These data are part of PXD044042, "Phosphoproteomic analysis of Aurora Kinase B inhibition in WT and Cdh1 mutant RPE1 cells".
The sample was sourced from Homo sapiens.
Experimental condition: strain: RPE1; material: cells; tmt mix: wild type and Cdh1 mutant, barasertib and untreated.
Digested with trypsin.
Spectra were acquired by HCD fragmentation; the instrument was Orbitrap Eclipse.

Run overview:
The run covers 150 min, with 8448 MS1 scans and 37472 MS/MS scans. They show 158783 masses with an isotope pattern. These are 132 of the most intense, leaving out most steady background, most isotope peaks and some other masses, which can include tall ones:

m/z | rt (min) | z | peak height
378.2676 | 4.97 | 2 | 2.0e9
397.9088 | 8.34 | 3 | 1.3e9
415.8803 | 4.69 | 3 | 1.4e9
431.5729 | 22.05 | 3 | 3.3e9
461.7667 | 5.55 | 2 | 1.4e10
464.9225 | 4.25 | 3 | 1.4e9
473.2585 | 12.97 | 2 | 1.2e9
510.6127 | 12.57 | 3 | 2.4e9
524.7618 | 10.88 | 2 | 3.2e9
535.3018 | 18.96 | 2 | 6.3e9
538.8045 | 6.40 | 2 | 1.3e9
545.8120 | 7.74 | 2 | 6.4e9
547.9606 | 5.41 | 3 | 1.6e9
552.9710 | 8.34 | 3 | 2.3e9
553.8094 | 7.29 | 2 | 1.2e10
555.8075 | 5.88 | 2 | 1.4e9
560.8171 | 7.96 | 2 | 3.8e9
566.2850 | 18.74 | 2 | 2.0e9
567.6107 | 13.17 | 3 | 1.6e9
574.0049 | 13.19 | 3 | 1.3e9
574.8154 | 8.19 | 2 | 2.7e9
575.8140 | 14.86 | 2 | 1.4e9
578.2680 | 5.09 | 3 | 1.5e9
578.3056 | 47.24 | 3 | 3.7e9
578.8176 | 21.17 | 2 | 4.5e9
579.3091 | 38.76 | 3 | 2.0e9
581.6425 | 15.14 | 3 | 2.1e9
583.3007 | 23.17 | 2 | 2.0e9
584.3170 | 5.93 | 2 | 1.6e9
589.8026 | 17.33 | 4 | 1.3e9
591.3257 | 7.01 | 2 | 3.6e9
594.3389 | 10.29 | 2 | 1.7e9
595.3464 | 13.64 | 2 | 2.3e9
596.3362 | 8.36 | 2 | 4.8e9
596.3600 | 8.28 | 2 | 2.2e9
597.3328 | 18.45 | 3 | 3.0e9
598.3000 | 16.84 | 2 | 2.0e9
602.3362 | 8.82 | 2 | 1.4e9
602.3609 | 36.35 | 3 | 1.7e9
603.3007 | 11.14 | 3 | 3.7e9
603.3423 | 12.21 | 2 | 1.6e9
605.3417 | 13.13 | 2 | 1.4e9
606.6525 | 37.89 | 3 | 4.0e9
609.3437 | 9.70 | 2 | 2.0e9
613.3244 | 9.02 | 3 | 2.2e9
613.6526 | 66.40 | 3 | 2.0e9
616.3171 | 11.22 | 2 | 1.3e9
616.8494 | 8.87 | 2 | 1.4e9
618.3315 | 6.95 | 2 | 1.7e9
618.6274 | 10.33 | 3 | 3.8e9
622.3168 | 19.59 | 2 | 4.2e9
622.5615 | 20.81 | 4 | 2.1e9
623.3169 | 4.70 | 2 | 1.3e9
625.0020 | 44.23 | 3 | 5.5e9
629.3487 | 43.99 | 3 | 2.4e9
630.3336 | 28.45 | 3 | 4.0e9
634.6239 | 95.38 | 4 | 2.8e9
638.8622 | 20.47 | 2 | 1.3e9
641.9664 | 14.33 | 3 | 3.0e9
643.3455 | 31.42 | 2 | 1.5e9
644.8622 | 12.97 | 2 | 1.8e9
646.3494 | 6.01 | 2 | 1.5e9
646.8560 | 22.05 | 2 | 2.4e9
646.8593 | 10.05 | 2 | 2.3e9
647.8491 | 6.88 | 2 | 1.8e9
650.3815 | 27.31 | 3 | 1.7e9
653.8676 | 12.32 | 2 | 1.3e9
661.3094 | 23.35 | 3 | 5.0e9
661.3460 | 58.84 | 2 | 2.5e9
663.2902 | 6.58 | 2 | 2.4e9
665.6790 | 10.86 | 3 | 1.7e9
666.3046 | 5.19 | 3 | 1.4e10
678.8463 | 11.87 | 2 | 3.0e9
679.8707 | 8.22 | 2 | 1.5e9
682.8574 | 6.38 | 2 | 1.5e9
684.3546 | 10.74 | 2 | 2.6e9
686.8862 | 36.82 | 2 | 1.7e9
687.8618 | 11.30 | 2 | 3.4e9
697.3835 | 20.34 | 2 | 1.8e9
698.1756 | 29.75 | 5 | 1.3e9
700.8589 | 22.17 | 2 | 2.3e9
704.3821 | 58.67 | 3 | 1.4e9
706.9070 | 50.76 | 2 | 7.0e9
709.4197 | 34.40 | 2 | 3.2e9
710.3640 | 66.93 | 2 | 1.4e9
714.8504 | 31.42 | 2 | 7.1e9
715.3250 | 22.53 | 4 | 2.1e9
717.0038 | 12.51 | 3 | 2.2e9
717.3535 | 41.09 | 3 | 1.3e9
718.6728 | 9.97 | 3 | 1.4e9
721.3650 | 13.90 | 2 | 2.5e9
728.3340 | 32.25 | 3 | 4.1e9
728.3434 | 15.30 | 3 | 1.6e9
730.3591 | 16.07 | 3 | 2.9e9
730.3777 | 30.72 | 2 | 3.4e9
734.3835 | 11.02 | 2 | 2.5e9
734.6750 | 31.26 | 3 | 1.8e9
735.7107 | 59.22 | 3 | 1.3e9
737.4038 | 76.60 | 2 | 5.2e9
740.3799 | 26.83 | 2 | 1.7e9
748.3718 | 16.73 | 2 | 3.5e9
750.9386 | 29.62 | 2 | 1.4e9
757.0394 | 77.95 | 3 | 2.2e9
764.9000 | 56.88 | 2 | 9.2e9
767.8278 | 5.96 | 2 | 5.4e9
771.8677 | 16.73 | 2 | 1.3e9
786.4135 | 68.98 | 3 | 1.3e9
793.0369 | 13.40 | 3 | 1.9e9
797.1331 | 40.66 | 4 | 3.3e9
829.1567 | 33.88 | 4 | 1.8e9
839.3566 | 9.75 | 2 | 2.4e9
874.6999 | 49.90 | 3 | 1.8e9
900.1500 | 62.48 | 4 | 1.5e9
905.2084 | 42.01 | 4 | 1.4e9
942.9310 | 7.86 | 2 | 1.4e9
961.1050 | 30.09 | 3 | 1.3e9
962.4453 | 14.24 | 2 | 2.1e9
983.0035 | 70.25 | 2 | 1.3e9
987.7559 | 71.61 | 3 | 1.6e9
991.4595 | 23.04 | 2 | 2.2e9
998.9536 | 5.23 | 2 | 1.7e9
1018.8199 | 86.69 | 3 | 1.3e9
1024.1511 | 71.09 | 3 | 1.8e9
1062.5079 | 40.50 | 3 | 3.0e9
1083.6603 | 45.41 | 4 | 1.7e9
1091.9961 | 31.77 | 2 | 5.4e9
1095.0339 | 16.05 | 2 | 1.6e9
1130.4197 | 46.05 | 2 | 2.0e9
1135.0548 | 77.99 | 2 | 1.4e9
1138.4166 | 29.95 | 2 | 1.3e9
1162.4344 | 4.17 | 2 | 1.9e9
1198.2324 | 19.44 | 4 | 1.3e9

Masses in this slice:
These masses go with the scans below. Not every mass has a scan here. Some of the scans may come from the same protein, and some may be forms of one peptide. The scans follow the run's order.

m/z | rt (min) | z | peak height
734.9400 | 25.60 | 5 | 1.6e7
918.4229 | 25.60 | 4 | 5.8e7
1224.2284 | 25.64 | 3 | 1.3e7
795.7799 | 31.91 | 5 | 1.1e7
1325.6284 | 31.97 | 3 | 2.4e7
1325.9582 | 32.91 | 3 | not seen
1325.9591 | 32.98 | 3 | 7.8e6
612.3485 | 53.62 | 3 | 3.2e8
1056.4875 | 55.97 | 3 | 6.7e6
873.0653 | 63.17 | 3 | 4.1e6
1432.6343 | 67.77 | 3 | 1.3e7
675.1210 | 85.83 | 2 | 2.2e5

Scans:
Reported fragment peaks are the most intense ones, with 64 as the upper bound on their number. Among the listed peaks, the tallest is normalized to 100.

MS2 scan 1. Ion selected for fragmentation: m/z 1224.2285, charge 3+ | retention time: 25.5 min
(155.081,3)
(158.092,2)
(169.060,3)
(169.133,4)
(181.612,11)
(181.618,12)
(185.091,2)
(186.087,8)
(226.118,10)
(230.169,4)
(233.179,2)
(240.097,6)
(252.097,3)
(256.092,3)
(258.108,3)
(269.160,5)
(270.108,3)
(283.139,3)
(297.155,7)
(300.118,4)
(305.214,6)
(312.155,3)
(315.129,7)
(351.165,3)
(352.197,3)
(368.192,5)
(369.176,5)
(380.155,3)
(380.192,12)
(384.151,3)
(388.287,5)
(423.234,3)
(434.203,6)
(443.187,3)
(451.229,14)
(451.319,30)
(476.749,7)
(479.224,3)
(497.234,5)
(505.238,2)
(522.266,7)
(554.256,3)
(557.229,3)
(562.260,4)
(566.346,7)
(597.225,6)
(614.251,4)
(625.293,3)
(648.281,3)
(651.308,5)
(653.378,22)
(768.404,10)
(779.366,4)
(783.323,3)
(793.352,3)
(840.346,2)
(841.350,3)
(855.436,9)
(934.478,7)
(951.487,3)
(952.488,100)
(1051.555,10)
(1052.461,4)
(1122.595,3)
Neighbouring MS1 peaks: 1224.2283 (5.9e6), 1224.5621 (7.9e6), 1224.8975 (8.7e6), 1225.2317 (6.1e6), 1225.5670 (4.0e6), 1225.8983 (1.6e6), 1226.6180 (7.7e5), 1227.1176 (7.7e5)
Top candidate: NAEQNGPVDGQGDNPGPQAAEQGTDTAVPSDSDK(tmtpro)
Confidence: 90%
Assigned peaks:
952.488: y6
451.319: y1
653.378: y3
451.229: internal PGPQA
380.192: internal PGPQ
226.118: internal PQ
1051.555: y7
768.404: y4
855.436: y5
186.087: b2
934.478: y6-H2O
315.129: b3
476.749: y6++
566.346: y2
297.155: internal PQA
522.266: internal PGPQAA
240.097: internal EQ-H2O
305.214: whole tag
597.225: b6-NH3
497.234: internal PVDGQ
369.176: internal GPVD
368.192: internal NGPV
300.118: internal PSD
614.251: b6
155.081: internal GP
169.060: b2-NH3
258.108: internal EQ
443.187: b4
625.293: internal PQAAEQ
793.352: b8-NH3
312.155: internal PVD
554.256: internal PVDGQG
1122.595: y8
384.151: internal GDNP
283.139: internal GPQ
557.229: b5
185.091: internal PS
158.092: a2

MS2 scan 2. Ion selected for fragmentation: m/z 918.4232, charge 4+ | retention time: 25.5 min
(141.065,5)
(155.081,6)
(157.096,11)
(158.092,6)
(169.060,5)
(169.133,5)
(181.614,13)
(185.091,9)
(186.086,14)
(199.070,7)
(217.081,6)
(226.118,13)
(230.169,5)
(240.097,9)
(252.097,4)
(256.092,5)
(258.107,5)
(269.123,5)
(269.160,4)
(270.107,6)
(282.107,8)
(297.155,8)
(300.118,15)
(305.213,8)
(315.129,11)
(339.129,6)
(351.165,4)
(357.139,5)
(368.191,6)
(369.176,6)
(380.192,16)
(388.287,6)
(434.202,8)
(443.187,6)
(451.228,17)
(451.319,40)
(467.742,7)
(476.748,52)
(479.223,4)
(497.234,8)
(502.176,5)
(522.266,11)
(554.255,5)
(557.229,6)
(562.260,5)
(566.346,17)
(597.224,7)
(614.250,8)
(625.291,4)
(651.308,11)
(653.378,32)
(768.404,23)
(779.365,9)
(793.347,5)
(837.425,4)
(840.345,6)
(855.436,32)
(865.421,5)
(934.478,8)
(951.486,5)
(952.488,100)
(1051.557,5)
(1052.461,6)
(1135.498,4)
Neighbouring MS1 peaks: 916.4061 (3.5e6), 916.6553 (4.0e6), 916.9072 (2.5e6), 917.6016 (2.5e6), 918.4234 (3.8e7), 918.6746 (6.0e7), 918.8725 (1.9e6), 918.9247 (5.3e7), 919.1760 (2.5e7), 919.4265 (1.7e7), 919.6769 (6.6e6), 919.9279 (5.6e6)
Same neutral mass as scan 1, at another charge and at about the same time. The peaks in common include scan 1's y1, y2, y3, y4, y5, y6, y6++ and y7.
Top candidate: NAEQNGPVDGQGDNPGPQAAEQGTDTAVPSDSDK(tmtpro)
Confidence: 90%
Assigned peaks:
952.488: y6
476.748: y6++
451.319: y1
653.378: y3
855.436: y5
768.404: y4
566.346: y2
451.228: internal PGPQA
380.192: internal PGPQ
300.118: internal PSD
186.086: b2
226.118: internal PQ
522.266: internal PGPQAA
315.129: b3
157.096: internal PS-CO
240.097: internal EQ-H2O
185.091: internal PS
934.478: y6-H2O
297.155: internal PQA
305.213: whole tag
282.107: internal PSD-H2O
614.250: b6
497.234: internal PVDGQ
467.742: y6-H2O++
199.070: internal TD-H2O
597.224: b6-NH3
368.191: internal NGPV
443.187: b4
158.092: a2
217.081: internal TD
557.229: b5
369.176: internal GPVD
155.081: internal GP
502.176: internal PSDSD
169.060: b2-NH3
793.347: b8-NH3
554.255: internal PVDGQG
269.123: internal NGP
258.107: internal EQ
1051.557: y7
837.425: y5-H2O
625.291: internal PQAAEQ

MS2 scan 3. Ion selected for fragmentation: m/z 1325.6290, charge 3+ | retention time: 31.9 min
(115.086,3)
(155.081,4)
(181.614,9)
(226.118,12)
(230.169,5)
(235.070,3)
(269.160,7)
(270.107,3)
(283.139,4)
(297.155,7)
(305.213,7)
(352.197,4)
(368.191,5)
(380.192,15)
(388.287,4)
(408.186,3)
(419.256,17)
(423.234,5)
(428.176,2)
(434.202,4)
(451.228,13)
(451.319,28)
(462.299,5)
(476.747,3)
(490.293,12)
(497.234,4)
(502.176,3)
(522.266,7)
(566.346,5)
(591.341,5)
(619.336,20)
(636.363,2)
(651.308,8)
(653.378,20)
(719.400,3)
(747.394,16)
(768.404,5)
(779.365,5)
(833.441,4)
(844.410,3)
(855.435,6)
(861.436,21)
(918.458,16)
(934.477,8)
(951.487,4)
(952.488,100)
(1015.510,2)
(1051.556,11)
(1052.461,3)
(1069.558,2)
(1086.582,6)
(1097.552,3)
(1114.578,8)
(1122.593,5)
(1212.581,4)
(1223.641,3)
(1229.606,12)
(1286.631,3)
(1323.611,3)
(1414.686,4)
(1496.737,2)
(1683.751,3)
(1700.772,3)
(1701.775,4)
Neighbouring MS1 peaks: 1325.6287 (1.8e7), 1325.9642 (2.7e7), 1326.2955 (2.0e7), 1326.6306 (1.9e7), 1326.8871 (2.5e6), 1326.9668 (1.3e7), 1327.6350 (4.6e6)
Against scan 2, this peptide measures about 304.20 Da heavier. The peaks in common include that scan's y1, y2, y3, y4, y5, y6, y6++ and y7. Shifted by that mass: scan 2's b2 to 490.293, b3 to 619.336, b4 to 747.394, b5 to 861.436, b6 to 918.458.
Top candidate: (tmtpro)-NAEQNGPVDGQGDNPGPQAAEQGTDTAVPSDSDK(tmtpro)
Confidence: 99%
Assigned peaks:
952.488: y6
451.319: y1
861.436: b5
653.378: y3
619.336: b3
419.256: b1
918.458: b6
747.394: b4
380.192: internal PGPQ
451.228: internal PGPQA
226.118: internal PQ
490.293: b2
1229.606: b9
1051.556: y7
1114.578: b8
934.477: y6-H2O
297.155: internal PQA
522.266: internal PGPQAA
305.213: whole tag
855.435: y5
1086.582: a8
768.404: y4
368.191: internal NGPV
591.341: a3
1122.593: y8
566.346: y2
462.299: a2
833.441: a5
1212.581: b9-NH3
283.139: internal GPQ
1414.686: b11
1701.775: b14 13C
155.081: internal GP
497.234: internal PVDGQ
1286.631: b10
719.400: a4
476.747: y6++
1223.641: y9
844.410: b5-NH3
1097.552: b8-NH3
502.176: internal PSDSD
1700.772: b14
1683.751: b14-NH3
1015.510: b7
1496.737: y12

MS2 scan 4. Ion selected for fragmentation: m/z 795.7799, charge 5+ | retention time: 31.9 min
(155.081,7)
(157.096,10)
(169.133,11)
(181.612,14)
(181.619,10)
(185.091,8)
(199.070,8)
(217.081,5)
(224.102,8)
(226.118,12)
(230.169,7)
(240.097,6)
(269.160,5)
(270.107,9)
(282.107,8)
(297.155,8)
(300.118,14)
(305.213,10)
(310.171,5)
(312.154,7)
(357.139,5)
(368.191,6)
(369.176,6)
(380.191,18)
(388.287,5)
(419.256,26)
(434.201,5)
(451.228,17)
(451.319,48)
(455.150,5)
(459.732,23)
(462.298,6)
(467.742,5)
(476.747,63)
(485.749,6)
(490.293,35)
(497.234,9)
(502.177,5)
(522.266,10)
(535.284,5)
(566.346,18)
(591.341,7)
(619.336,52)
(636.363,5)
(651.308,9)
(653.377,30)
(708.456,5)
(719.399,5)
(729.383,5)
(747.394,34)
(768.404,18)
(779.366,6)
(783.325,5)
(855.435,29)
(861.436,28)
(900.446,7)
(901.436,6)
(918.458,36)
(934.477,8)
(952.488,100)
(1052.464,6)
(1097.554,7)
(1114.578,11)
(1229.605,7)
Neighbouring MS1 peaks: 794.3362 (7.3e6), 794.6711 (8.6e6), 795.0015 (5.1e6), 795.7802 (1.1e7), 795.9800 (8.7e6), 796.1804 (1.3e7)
The same neutral mass as scan 3, in a different charge state and at about the same time. Recurring here: scan 3's b9, y1, y2, y3, y4, y5, y6 and y6++.
Top candidate: (tmtpro)-NAEQNGPVDGQGDNPGPQAAEQGTDTAVPSDSDK(tmtpro)
Confidence: 90%
Assigned peaks:
952.488: y6
476.747: y6++
619.336: b3
451.319: y1
918.458: b6
490.293: b2
747.394: b4
653.377: y3
855.435: y5
861.436: b5
419.256: b1
566.346: y2
380.191: internal PGPQ
768.404: y4
451.228: internal PGPQA
300.118: internal PSD
226.118: internal PQ
1114.578: b8
522.266: internal PGPQAA
157.096: internal PS-CO
305.213: whole tag
497.234: internal PVDGQ
934.477: y6-H2O
185.091: internal PS
199.070: internal TD-H2O
282.107: internal PSD-H2O
297.155: internal PQA
1229.605: b9
900.446: b6-H2O
1097.554: b8-NH3
591.341: a3
312.154: internal PVD
155.081: internal GP
369.176: internal GPVD
901.436: b6-NH3
368.191: internal NGPV
462.298: a2
719.399: a4
467.742: y6-H2O++
729.383: b4-H2O
217.081: internal TD
502.177: internal PSDSD

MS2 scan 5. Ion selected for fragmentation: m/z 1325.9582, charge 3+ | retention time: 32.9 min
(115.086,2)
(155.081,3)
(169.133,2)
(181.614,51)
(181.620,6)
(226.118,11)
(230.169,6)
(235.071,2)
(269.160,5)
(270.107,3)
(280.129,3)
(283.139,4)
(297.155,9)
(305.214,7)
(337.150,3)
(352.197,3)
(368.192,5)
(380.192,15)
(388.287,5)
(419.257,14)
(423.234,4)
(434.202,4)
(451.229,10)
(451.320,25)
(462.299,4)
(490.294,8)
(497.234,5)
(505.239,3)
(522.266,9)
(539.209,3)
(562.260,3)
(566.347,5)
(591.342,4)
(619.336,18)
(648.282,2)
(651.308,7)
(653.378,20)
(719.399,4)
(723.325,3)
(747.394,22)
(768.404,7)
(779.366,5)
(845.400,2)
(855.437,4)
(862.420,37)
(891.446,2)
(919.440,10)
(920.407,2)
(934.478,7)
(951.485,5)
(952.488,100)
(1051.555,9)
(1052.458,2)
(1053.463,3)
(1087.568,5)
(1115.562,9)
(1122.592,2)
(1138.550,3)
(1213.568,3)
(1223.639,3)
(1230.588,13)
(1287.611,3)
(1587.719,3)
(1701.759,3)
Relative to scan 3, this peptide measures about 0.99 Da heavier. Recurring here: scan 3's y2, y3, y4, y5, y6, y7, y8 and y9. Shifted by that mass: scan 3's b5 to 862.420, b6 to 919.440, b8 to 1115.562, b9 to 1230.588, b10 to 1287.611.
Top candidate: (tmtpro)-NAEQN(deam)GPVDGQGDNPGPQAAEQGTDTAVPSDSDK(tmtpro)
Confidence: 99%
Assigned peaks:
952.488: y6
862.420: b5
451.320: y1
747.394: b4
653.378: y3
619.336: b3
380.192: internal PGPQ
419.257: b1
1230.588: b9
226.118: internal PQ
919.440: b6
451.229: internal PGPQA
1115.562: b8
1051.555: y7
522.266: internal PGPQAA
297.155: internal PQA
490.294: b2
934.478: y6-H2O
305.214: whole tag
768.404: y4
566.347: y2
1087.568: a8
497.234: internal PVDGQ
368.192: internal PQAA
283.139: internal GPQ
719.399: a4
855.437: y5
462.299: a2
591.342: a3
1223.639: y9
270.107: internal N(deam)GP
1287.611: b10
1587.719: b13
1701.759: b14
1213.568: b9-NH3
155.081: internal GP
1122.592: y8
845.400: b5-NH3
891.446: a6

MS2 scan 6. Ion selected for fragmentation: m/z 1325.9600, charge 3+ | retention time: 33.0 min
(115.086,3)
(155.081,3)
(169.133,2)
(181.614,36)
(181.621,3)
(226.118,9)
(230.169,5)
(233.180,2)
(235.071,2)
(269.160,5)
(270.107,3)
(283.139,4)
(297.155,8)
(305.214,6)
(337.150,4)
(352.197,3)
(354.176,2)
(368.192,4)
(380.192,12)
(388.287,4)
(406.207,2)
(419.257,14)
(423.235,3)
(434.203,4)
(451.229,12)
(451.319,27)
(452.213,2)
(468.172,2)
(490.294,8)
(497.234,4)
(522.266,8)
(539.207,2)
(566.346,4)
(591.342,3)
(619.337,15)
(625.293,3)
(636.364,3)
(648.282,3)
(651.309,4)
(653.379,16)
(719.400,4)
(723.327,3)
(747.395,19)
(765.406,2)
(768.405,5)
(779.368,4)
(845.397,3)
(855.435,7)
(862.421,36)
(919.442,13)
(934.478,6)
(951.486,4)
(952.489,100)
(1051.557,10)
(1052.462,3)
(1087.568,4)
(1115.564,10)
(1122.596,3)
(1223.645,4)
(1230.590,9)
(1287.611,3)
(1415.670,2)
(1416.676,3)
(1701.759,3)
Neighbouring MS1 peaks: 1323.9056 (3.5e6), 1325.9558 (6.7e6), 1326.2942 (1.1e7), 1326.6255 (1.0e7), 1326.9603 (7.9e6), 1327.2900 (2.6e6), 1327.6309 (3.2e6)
The same precursor as scan 5 and at about the same time. Recurring here: that scan's y2, y3, y4, y5, y6, y7, y8 and y9.
Top candidate: (tmtpro)-NAEQN(deam)GPVDGQGDNPGPQAAEQGTDTAVPSDSDK(tmtpro)
Confidence: 99%
Assigned peaks:
952.489: y6
862.421: b5
451.319: y1
747.395: b4
653.379: y3
619.337: b3
419.257: b1
919.442: b6
451.229: internal PGPQA
380.192: internal PGPQ
1051.557: y7
1115.564: b8
226.118: internal PQ
1230.590: b9
297.155: internal PQA
522.266: internal PGPQAA
490.294: b2
855.435: y5
934.478: y6-H2O
305.214: whole tag
768.405: y4
497.234: internal PVDGQ
368.192: internal PQAA
1223.645: y9
1087.568: a8
566.346: y2
283.139: internal GPQ
719.400: a4
155.081: internal GP
1122.596: y8
1701.759: b14
270.107: internal N(deam)GP
845.397: b5-NH3
591.342: a3
1416.676: b11 13C
1287.611: b10
625.293: internal PQAAEQ
354.176: internal GPQA
1415.670: b11

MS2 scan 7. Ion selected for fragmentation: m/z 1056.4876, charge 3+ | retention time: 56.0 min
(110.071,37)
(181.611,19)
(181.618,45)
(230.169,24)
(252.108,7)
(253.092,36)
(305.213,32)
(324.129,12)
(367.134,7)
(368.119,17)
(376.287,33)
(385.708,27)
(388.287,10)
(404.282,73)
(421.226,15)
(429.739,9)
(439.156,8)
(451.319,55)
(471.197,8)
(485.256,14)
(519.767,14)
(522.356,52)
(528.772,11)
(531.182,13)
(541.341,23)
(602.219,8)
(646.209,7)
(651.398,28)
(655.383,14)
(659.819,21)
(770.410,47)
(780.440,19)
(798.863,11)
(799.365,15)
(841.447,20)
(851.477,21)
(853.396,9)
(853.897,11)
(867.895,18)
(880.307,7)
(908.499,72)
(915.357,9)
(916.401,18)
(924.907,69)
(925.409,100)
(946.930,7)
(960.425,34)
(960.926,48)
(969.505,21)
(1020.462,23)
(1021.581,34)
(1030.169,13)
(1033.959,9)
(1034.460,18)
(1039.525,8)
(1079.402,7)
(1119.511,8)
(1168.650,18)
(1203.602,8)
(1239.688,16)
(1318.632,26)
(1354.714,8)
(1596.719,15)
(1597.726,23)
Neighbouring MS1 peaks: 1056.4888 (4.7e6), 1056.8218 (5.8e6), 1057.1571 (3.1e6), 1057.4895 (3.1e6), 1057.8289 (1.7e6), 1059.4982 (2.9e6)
Top candidate: (tmtpro)-VHNDAQSFDY(ph)DHDAFLGAEEAK(tmtpro)
Confidence: 99%
Assigned peaks:
404.282: b1
908.499: y6
451.319: y1
522.356: y2
770.410: b4
110.071: imm. H
253.092: internal DH
1021.581: y7
376.287: a1
305.213: whole tag
651.398: y3
385.708: b4++
1318.632: b9
541.341: b2
659.819: b9++
851.477: y5
969.505: b6
841.447: b5
780.440: y4
1168.650: y8
368.119: internal DHD
1239.688: y9
421.226: b5++
519.767: b7-H2O++
485.256: b6++
655.383: b3
324.129: internal HDA
528.772: b7++
439.156: internal DHDA
1203.602: b8
471.197: internal HDAF
1354.714: y10
252.108: internal HN
367.134: internal HND

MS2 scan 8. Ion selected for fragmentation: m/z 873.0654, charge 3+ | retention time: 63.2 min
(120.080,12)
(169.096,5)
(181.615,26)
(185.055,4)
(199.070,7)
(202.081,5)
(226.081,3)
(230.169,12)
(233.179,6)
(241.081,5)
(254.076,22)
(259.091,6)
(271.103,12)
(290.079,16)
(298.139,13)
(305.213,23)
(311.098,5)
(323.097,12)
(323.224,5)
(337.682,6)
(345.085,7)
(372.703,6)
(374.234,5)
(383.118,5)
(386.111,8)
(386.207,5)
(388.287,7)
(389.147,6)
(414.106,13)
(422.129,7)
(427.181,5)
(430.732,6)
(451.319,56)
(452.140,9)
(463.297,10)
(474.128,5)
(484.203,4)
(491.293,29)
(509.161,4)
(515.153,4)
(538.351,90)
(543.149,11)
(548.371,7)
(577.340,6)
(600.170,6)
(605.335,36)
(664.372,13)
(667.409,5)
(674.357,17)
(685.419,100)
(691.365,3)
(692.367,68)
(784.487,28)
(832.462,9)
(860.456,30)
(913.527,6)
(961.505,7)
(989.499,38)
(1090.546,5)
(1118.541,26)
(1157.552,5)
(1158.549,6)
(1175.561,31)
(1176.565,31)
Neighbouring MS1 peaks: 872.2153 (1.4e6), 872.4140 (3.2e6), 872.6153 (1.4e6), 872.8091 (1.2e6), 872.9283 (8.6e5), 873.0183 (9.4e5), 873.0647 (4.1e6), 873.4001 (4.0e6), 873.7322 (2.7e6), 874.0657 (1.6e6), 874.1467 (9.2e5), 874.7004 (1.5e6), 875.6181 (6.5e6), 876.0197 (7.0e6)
Top candidate: (tmtpro)-WNSPAEEGSS(ph)DC(cam)EVFSK(tmtpro)
Confidence: 70%
Not ruled out: (tmtpro)-WNSPAEEGS(ph)SDC(cam)EVFSK(tmtpro), probability 30%
Same sequence; the site is what is uncertain.
Assigned peaks for the first candidate:
685.419: y3
538.351: y2
692.367: b3
451.319: y1
989.499: b6
605.335: b2
1176.565: b8 13C
1175.561: b8
860.456: b5
491.293: b1
784.487: y4
1118.541: b7
305.213: whole tag
674.357: b3-H2O
290.079: internal C(cam)E
298.139: internal PAE
664.372: a3
120.080: imm. F
463.297: a1
832.462: a5
961.505: a6
1158.549: b8-H2O 13C
913.527: y5
389.147: internal C(cam)EV
259.091: internal EE
577.340: a2
169.096: internal PA
1090.546: a7
202.081: internal NS
1157.552: b8-H2O
241.081: internal EE-H2O
427.181: internal PAEE
667.409: y3-H2O
484.203: internal PAEEG

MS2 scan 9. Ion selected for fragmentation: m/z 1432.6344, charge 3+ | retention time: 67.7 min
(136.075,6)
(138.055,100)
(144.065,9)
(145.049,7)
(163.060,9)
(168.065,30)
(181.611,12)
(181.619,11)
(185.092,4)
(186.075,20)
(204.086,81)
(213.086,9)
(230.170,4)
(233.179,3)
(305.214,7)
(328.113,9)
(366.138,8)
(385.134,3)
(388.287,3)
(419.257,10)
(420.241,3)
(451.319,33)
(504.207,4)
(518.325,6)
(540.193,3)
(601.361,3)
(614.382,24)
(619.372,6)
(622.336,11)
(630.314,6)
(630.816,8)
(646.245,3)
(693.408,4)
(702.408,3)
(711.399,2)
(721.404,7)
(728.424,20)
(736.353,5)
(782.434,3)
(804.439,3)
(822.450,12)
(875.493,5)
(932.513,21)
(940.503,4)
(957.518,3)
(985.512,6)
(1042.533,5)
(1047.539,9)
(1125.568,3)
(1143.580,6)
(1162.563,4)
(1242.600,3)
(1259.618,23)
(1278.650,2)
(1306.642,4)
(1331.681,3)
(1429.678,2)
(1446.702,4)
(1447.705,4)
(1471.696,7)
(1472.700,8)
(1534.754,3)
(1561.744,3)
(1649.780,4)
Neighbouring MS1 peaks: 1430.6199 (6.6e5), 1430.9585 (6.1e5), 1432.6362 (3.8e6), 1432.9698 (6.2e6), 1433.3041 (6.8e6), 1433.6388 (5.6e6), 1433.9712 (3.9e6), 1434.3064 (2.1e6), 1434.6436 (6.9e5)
Top candidate: (tmtpro)-NVTYGTYLDDPDPDDGFNY(ph)K(tmtpro)QMMGILMS(ph)RNG
Confidence: 60%
Not ruled out: none of these, probability 40%
Assigned peaks:
419.257: b1
305.214: whole tag
518.325: b2
136.075: imm. Y
619.372: b3
1447.705: b10 13C
1446.702: b10
940.503: b6
601.361: b3-H2O
1331.681: b9
782.434: b4
1429.678: b10-NH3

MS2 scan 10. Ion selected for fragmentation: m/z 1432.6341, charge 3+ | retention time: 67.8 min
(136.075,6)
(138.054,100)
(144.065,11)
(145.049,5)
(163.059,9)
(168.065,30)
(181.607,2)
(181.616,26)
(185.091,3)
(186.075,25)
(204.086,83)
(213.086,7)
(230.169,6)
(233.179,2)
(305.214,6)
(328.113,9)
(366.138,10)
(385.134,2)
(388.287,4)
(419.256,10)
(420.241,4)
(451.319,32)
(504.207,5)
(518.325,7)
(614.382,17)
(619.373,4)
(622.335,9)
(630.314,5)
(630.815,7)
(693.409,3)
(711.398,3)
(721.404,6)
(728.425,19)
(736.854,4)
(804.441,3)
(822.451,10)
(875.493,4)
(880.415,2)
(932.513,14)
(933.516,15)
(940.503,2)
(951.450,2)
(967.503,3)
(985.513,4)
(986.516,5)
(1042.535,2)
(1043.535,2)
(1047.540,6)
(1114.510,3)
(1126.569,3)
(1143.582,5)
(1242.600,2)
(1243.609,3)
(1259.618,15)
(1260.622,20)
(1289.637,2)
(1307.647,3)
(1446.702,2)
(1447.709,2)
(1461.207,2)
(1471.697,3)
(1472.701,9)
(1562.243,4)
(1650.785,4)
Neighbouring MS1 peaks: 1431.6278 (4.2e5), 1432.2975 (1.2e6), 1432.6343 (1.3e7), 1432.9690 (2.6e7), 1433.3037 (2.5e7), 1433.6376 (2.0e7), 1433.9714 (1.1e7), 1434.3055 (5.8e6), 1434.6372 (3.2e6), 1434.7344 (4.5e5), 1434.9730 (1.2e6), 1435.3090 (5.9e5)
Top candidate: (tmtpro)-NVTYGTYLDDPDPDDGFNY(ph)K(tmtpro)QMMGILMS(ph)RNG
Confidence: 45%
Not ruled out: (tmtpro)-NVTYGTY(ph)LDDPDPDDGFNYK(tmtpro)QMMGILMS(ph)RNG, probability 10%; none of these, probability 45%
Same sequence; the site is what is uncertain.
Assigned peaks for the first candidate:
419.256: b1
518.325: b2
136.075: imm. Y
305.214: whole tag
619.373: b3
1447.709: b10 13C
1446.702: b10
940.503: b6

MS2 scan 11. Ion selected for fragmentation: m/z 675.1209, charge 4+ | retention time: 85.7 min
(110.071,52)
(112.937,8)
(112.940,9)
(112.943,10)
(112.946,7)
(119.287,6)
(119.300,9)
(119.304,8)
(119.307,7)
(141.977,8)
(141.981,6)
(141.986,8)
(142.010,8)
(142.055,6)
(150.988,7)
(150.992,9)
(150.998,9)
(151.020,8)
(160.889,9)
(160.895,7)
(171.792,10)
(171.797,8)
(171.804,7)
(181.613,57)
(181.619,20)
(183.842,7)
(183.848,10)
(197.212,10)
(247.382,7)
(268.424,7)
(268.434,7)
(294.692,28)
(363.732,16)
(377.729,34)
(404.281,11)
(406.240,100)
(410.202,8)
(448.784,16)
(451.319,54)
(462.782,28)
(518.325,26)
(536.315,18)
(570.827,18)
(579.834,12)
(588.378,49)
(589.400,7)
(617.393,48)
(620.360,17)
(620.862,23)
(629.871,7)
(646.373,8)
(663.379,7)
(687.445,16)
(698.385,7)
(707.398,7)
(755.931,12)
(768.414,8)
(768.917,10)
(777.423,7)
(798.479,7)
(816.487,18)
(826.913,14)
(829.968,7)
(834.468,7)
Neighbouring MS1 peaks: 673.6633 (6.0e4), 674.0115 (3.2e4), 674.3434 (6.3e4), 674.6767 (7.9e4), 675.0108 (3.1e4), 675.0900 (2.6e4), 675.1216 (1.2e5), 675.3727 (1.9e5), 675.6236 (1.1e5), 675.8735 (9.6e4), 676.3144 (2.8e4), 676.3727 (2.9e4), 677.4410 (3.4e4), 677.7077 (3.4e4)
Top candidate: (tmtpro)-VNVHGIFS(ph)VSSASLVEVHK(tmtpro)
Confidence: 90%
Assigned peaks:
406.240: b5++
451.319: y1
110.071: imm. H
588.378: y2
617.393: b3
377.729: b4++
462.782: b6++
294.692: y2++
518.325: b2
620.862: b9-H3PO4++ 13C
816.487: y4
570.827: b8-H3PO4++
536.315: b7++
620.360: b9-H3PO4++
687.445: y3
404.281: b1
589.400: a3
707.398: b11-H3PO4++
798.479: y4-H2O

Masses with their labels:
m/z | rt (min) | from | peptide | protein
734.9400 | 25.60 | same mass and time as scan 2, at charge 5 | NAEQNGPVDGQGDNPGPQAAEQGTDTAVPSDSDK(tmtpro) | HSPA4
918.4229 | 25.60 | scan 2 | NAEQNGPVDGQGDNPGPQAAEQGTDTAVPSDSDK(tmtpro) | HSPA4
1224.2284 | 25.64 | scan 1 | NAEQNGPVDGQGDNPGPQAAEQGTDTAVPSDSDK(tmtpro) | HSPA4
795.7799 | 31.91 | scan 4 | (tmtpro)-NAEQNGPVDGQGDNPGPQAAEQGTDTAVPSDSDK(tmtpro) | HSPA4
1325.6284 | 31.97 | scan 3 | (tmtpro)-NAEQNGPVDGQGDNPGPQAAEQGTDTAVPSDSDK(tmtpro) | HSPA4
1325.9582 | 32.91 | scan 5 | (tmtpro)-NAEQN(deam)GPVDGQGDNPGPQAAEQGTDTAVPSDSDK(tmtpro) | HSPA4
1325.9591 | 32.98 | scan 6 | (tmtpro)-NAEQN(deam)GPVDGQGDNPGPQAAEQGTDTAVPSDSDK(tmtpro) | HSPA4
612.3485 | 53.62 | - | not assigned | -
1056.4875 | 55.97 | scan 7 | (tmtpro)-VHNDAQSFDY(ph)DHDAFLGAEEAK(tmtpro) | CALU
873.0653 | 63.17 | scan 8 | (tmtpro)-WNSPAEEGSS(ph)DC(cam)EVFSK(tmtpro) (site uncertain) | HSPA4
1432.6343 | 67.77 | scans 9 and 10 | (tmtpro)-NVTYGTYLDDPDPDDGFNY(ph)K(tmtpro)QMMGILMS(ph)RNG (uncertain) | a variant or close relative of CALU, if the peptide is right
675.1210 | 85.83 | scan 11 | (tmtpro)-VNVHGIFS(ph)VSSASLVEVHK(tmtpro) | HSPA4

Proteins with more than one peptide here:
- Scans 1, 2, 3, 4, 5, 6, 8 and 11: 3 peptides of Heat shock 70 kDa protein 4 (HSPA4, P34932). These scans cover residues 406-422, 484-502 and 799-832 of its 840 residues.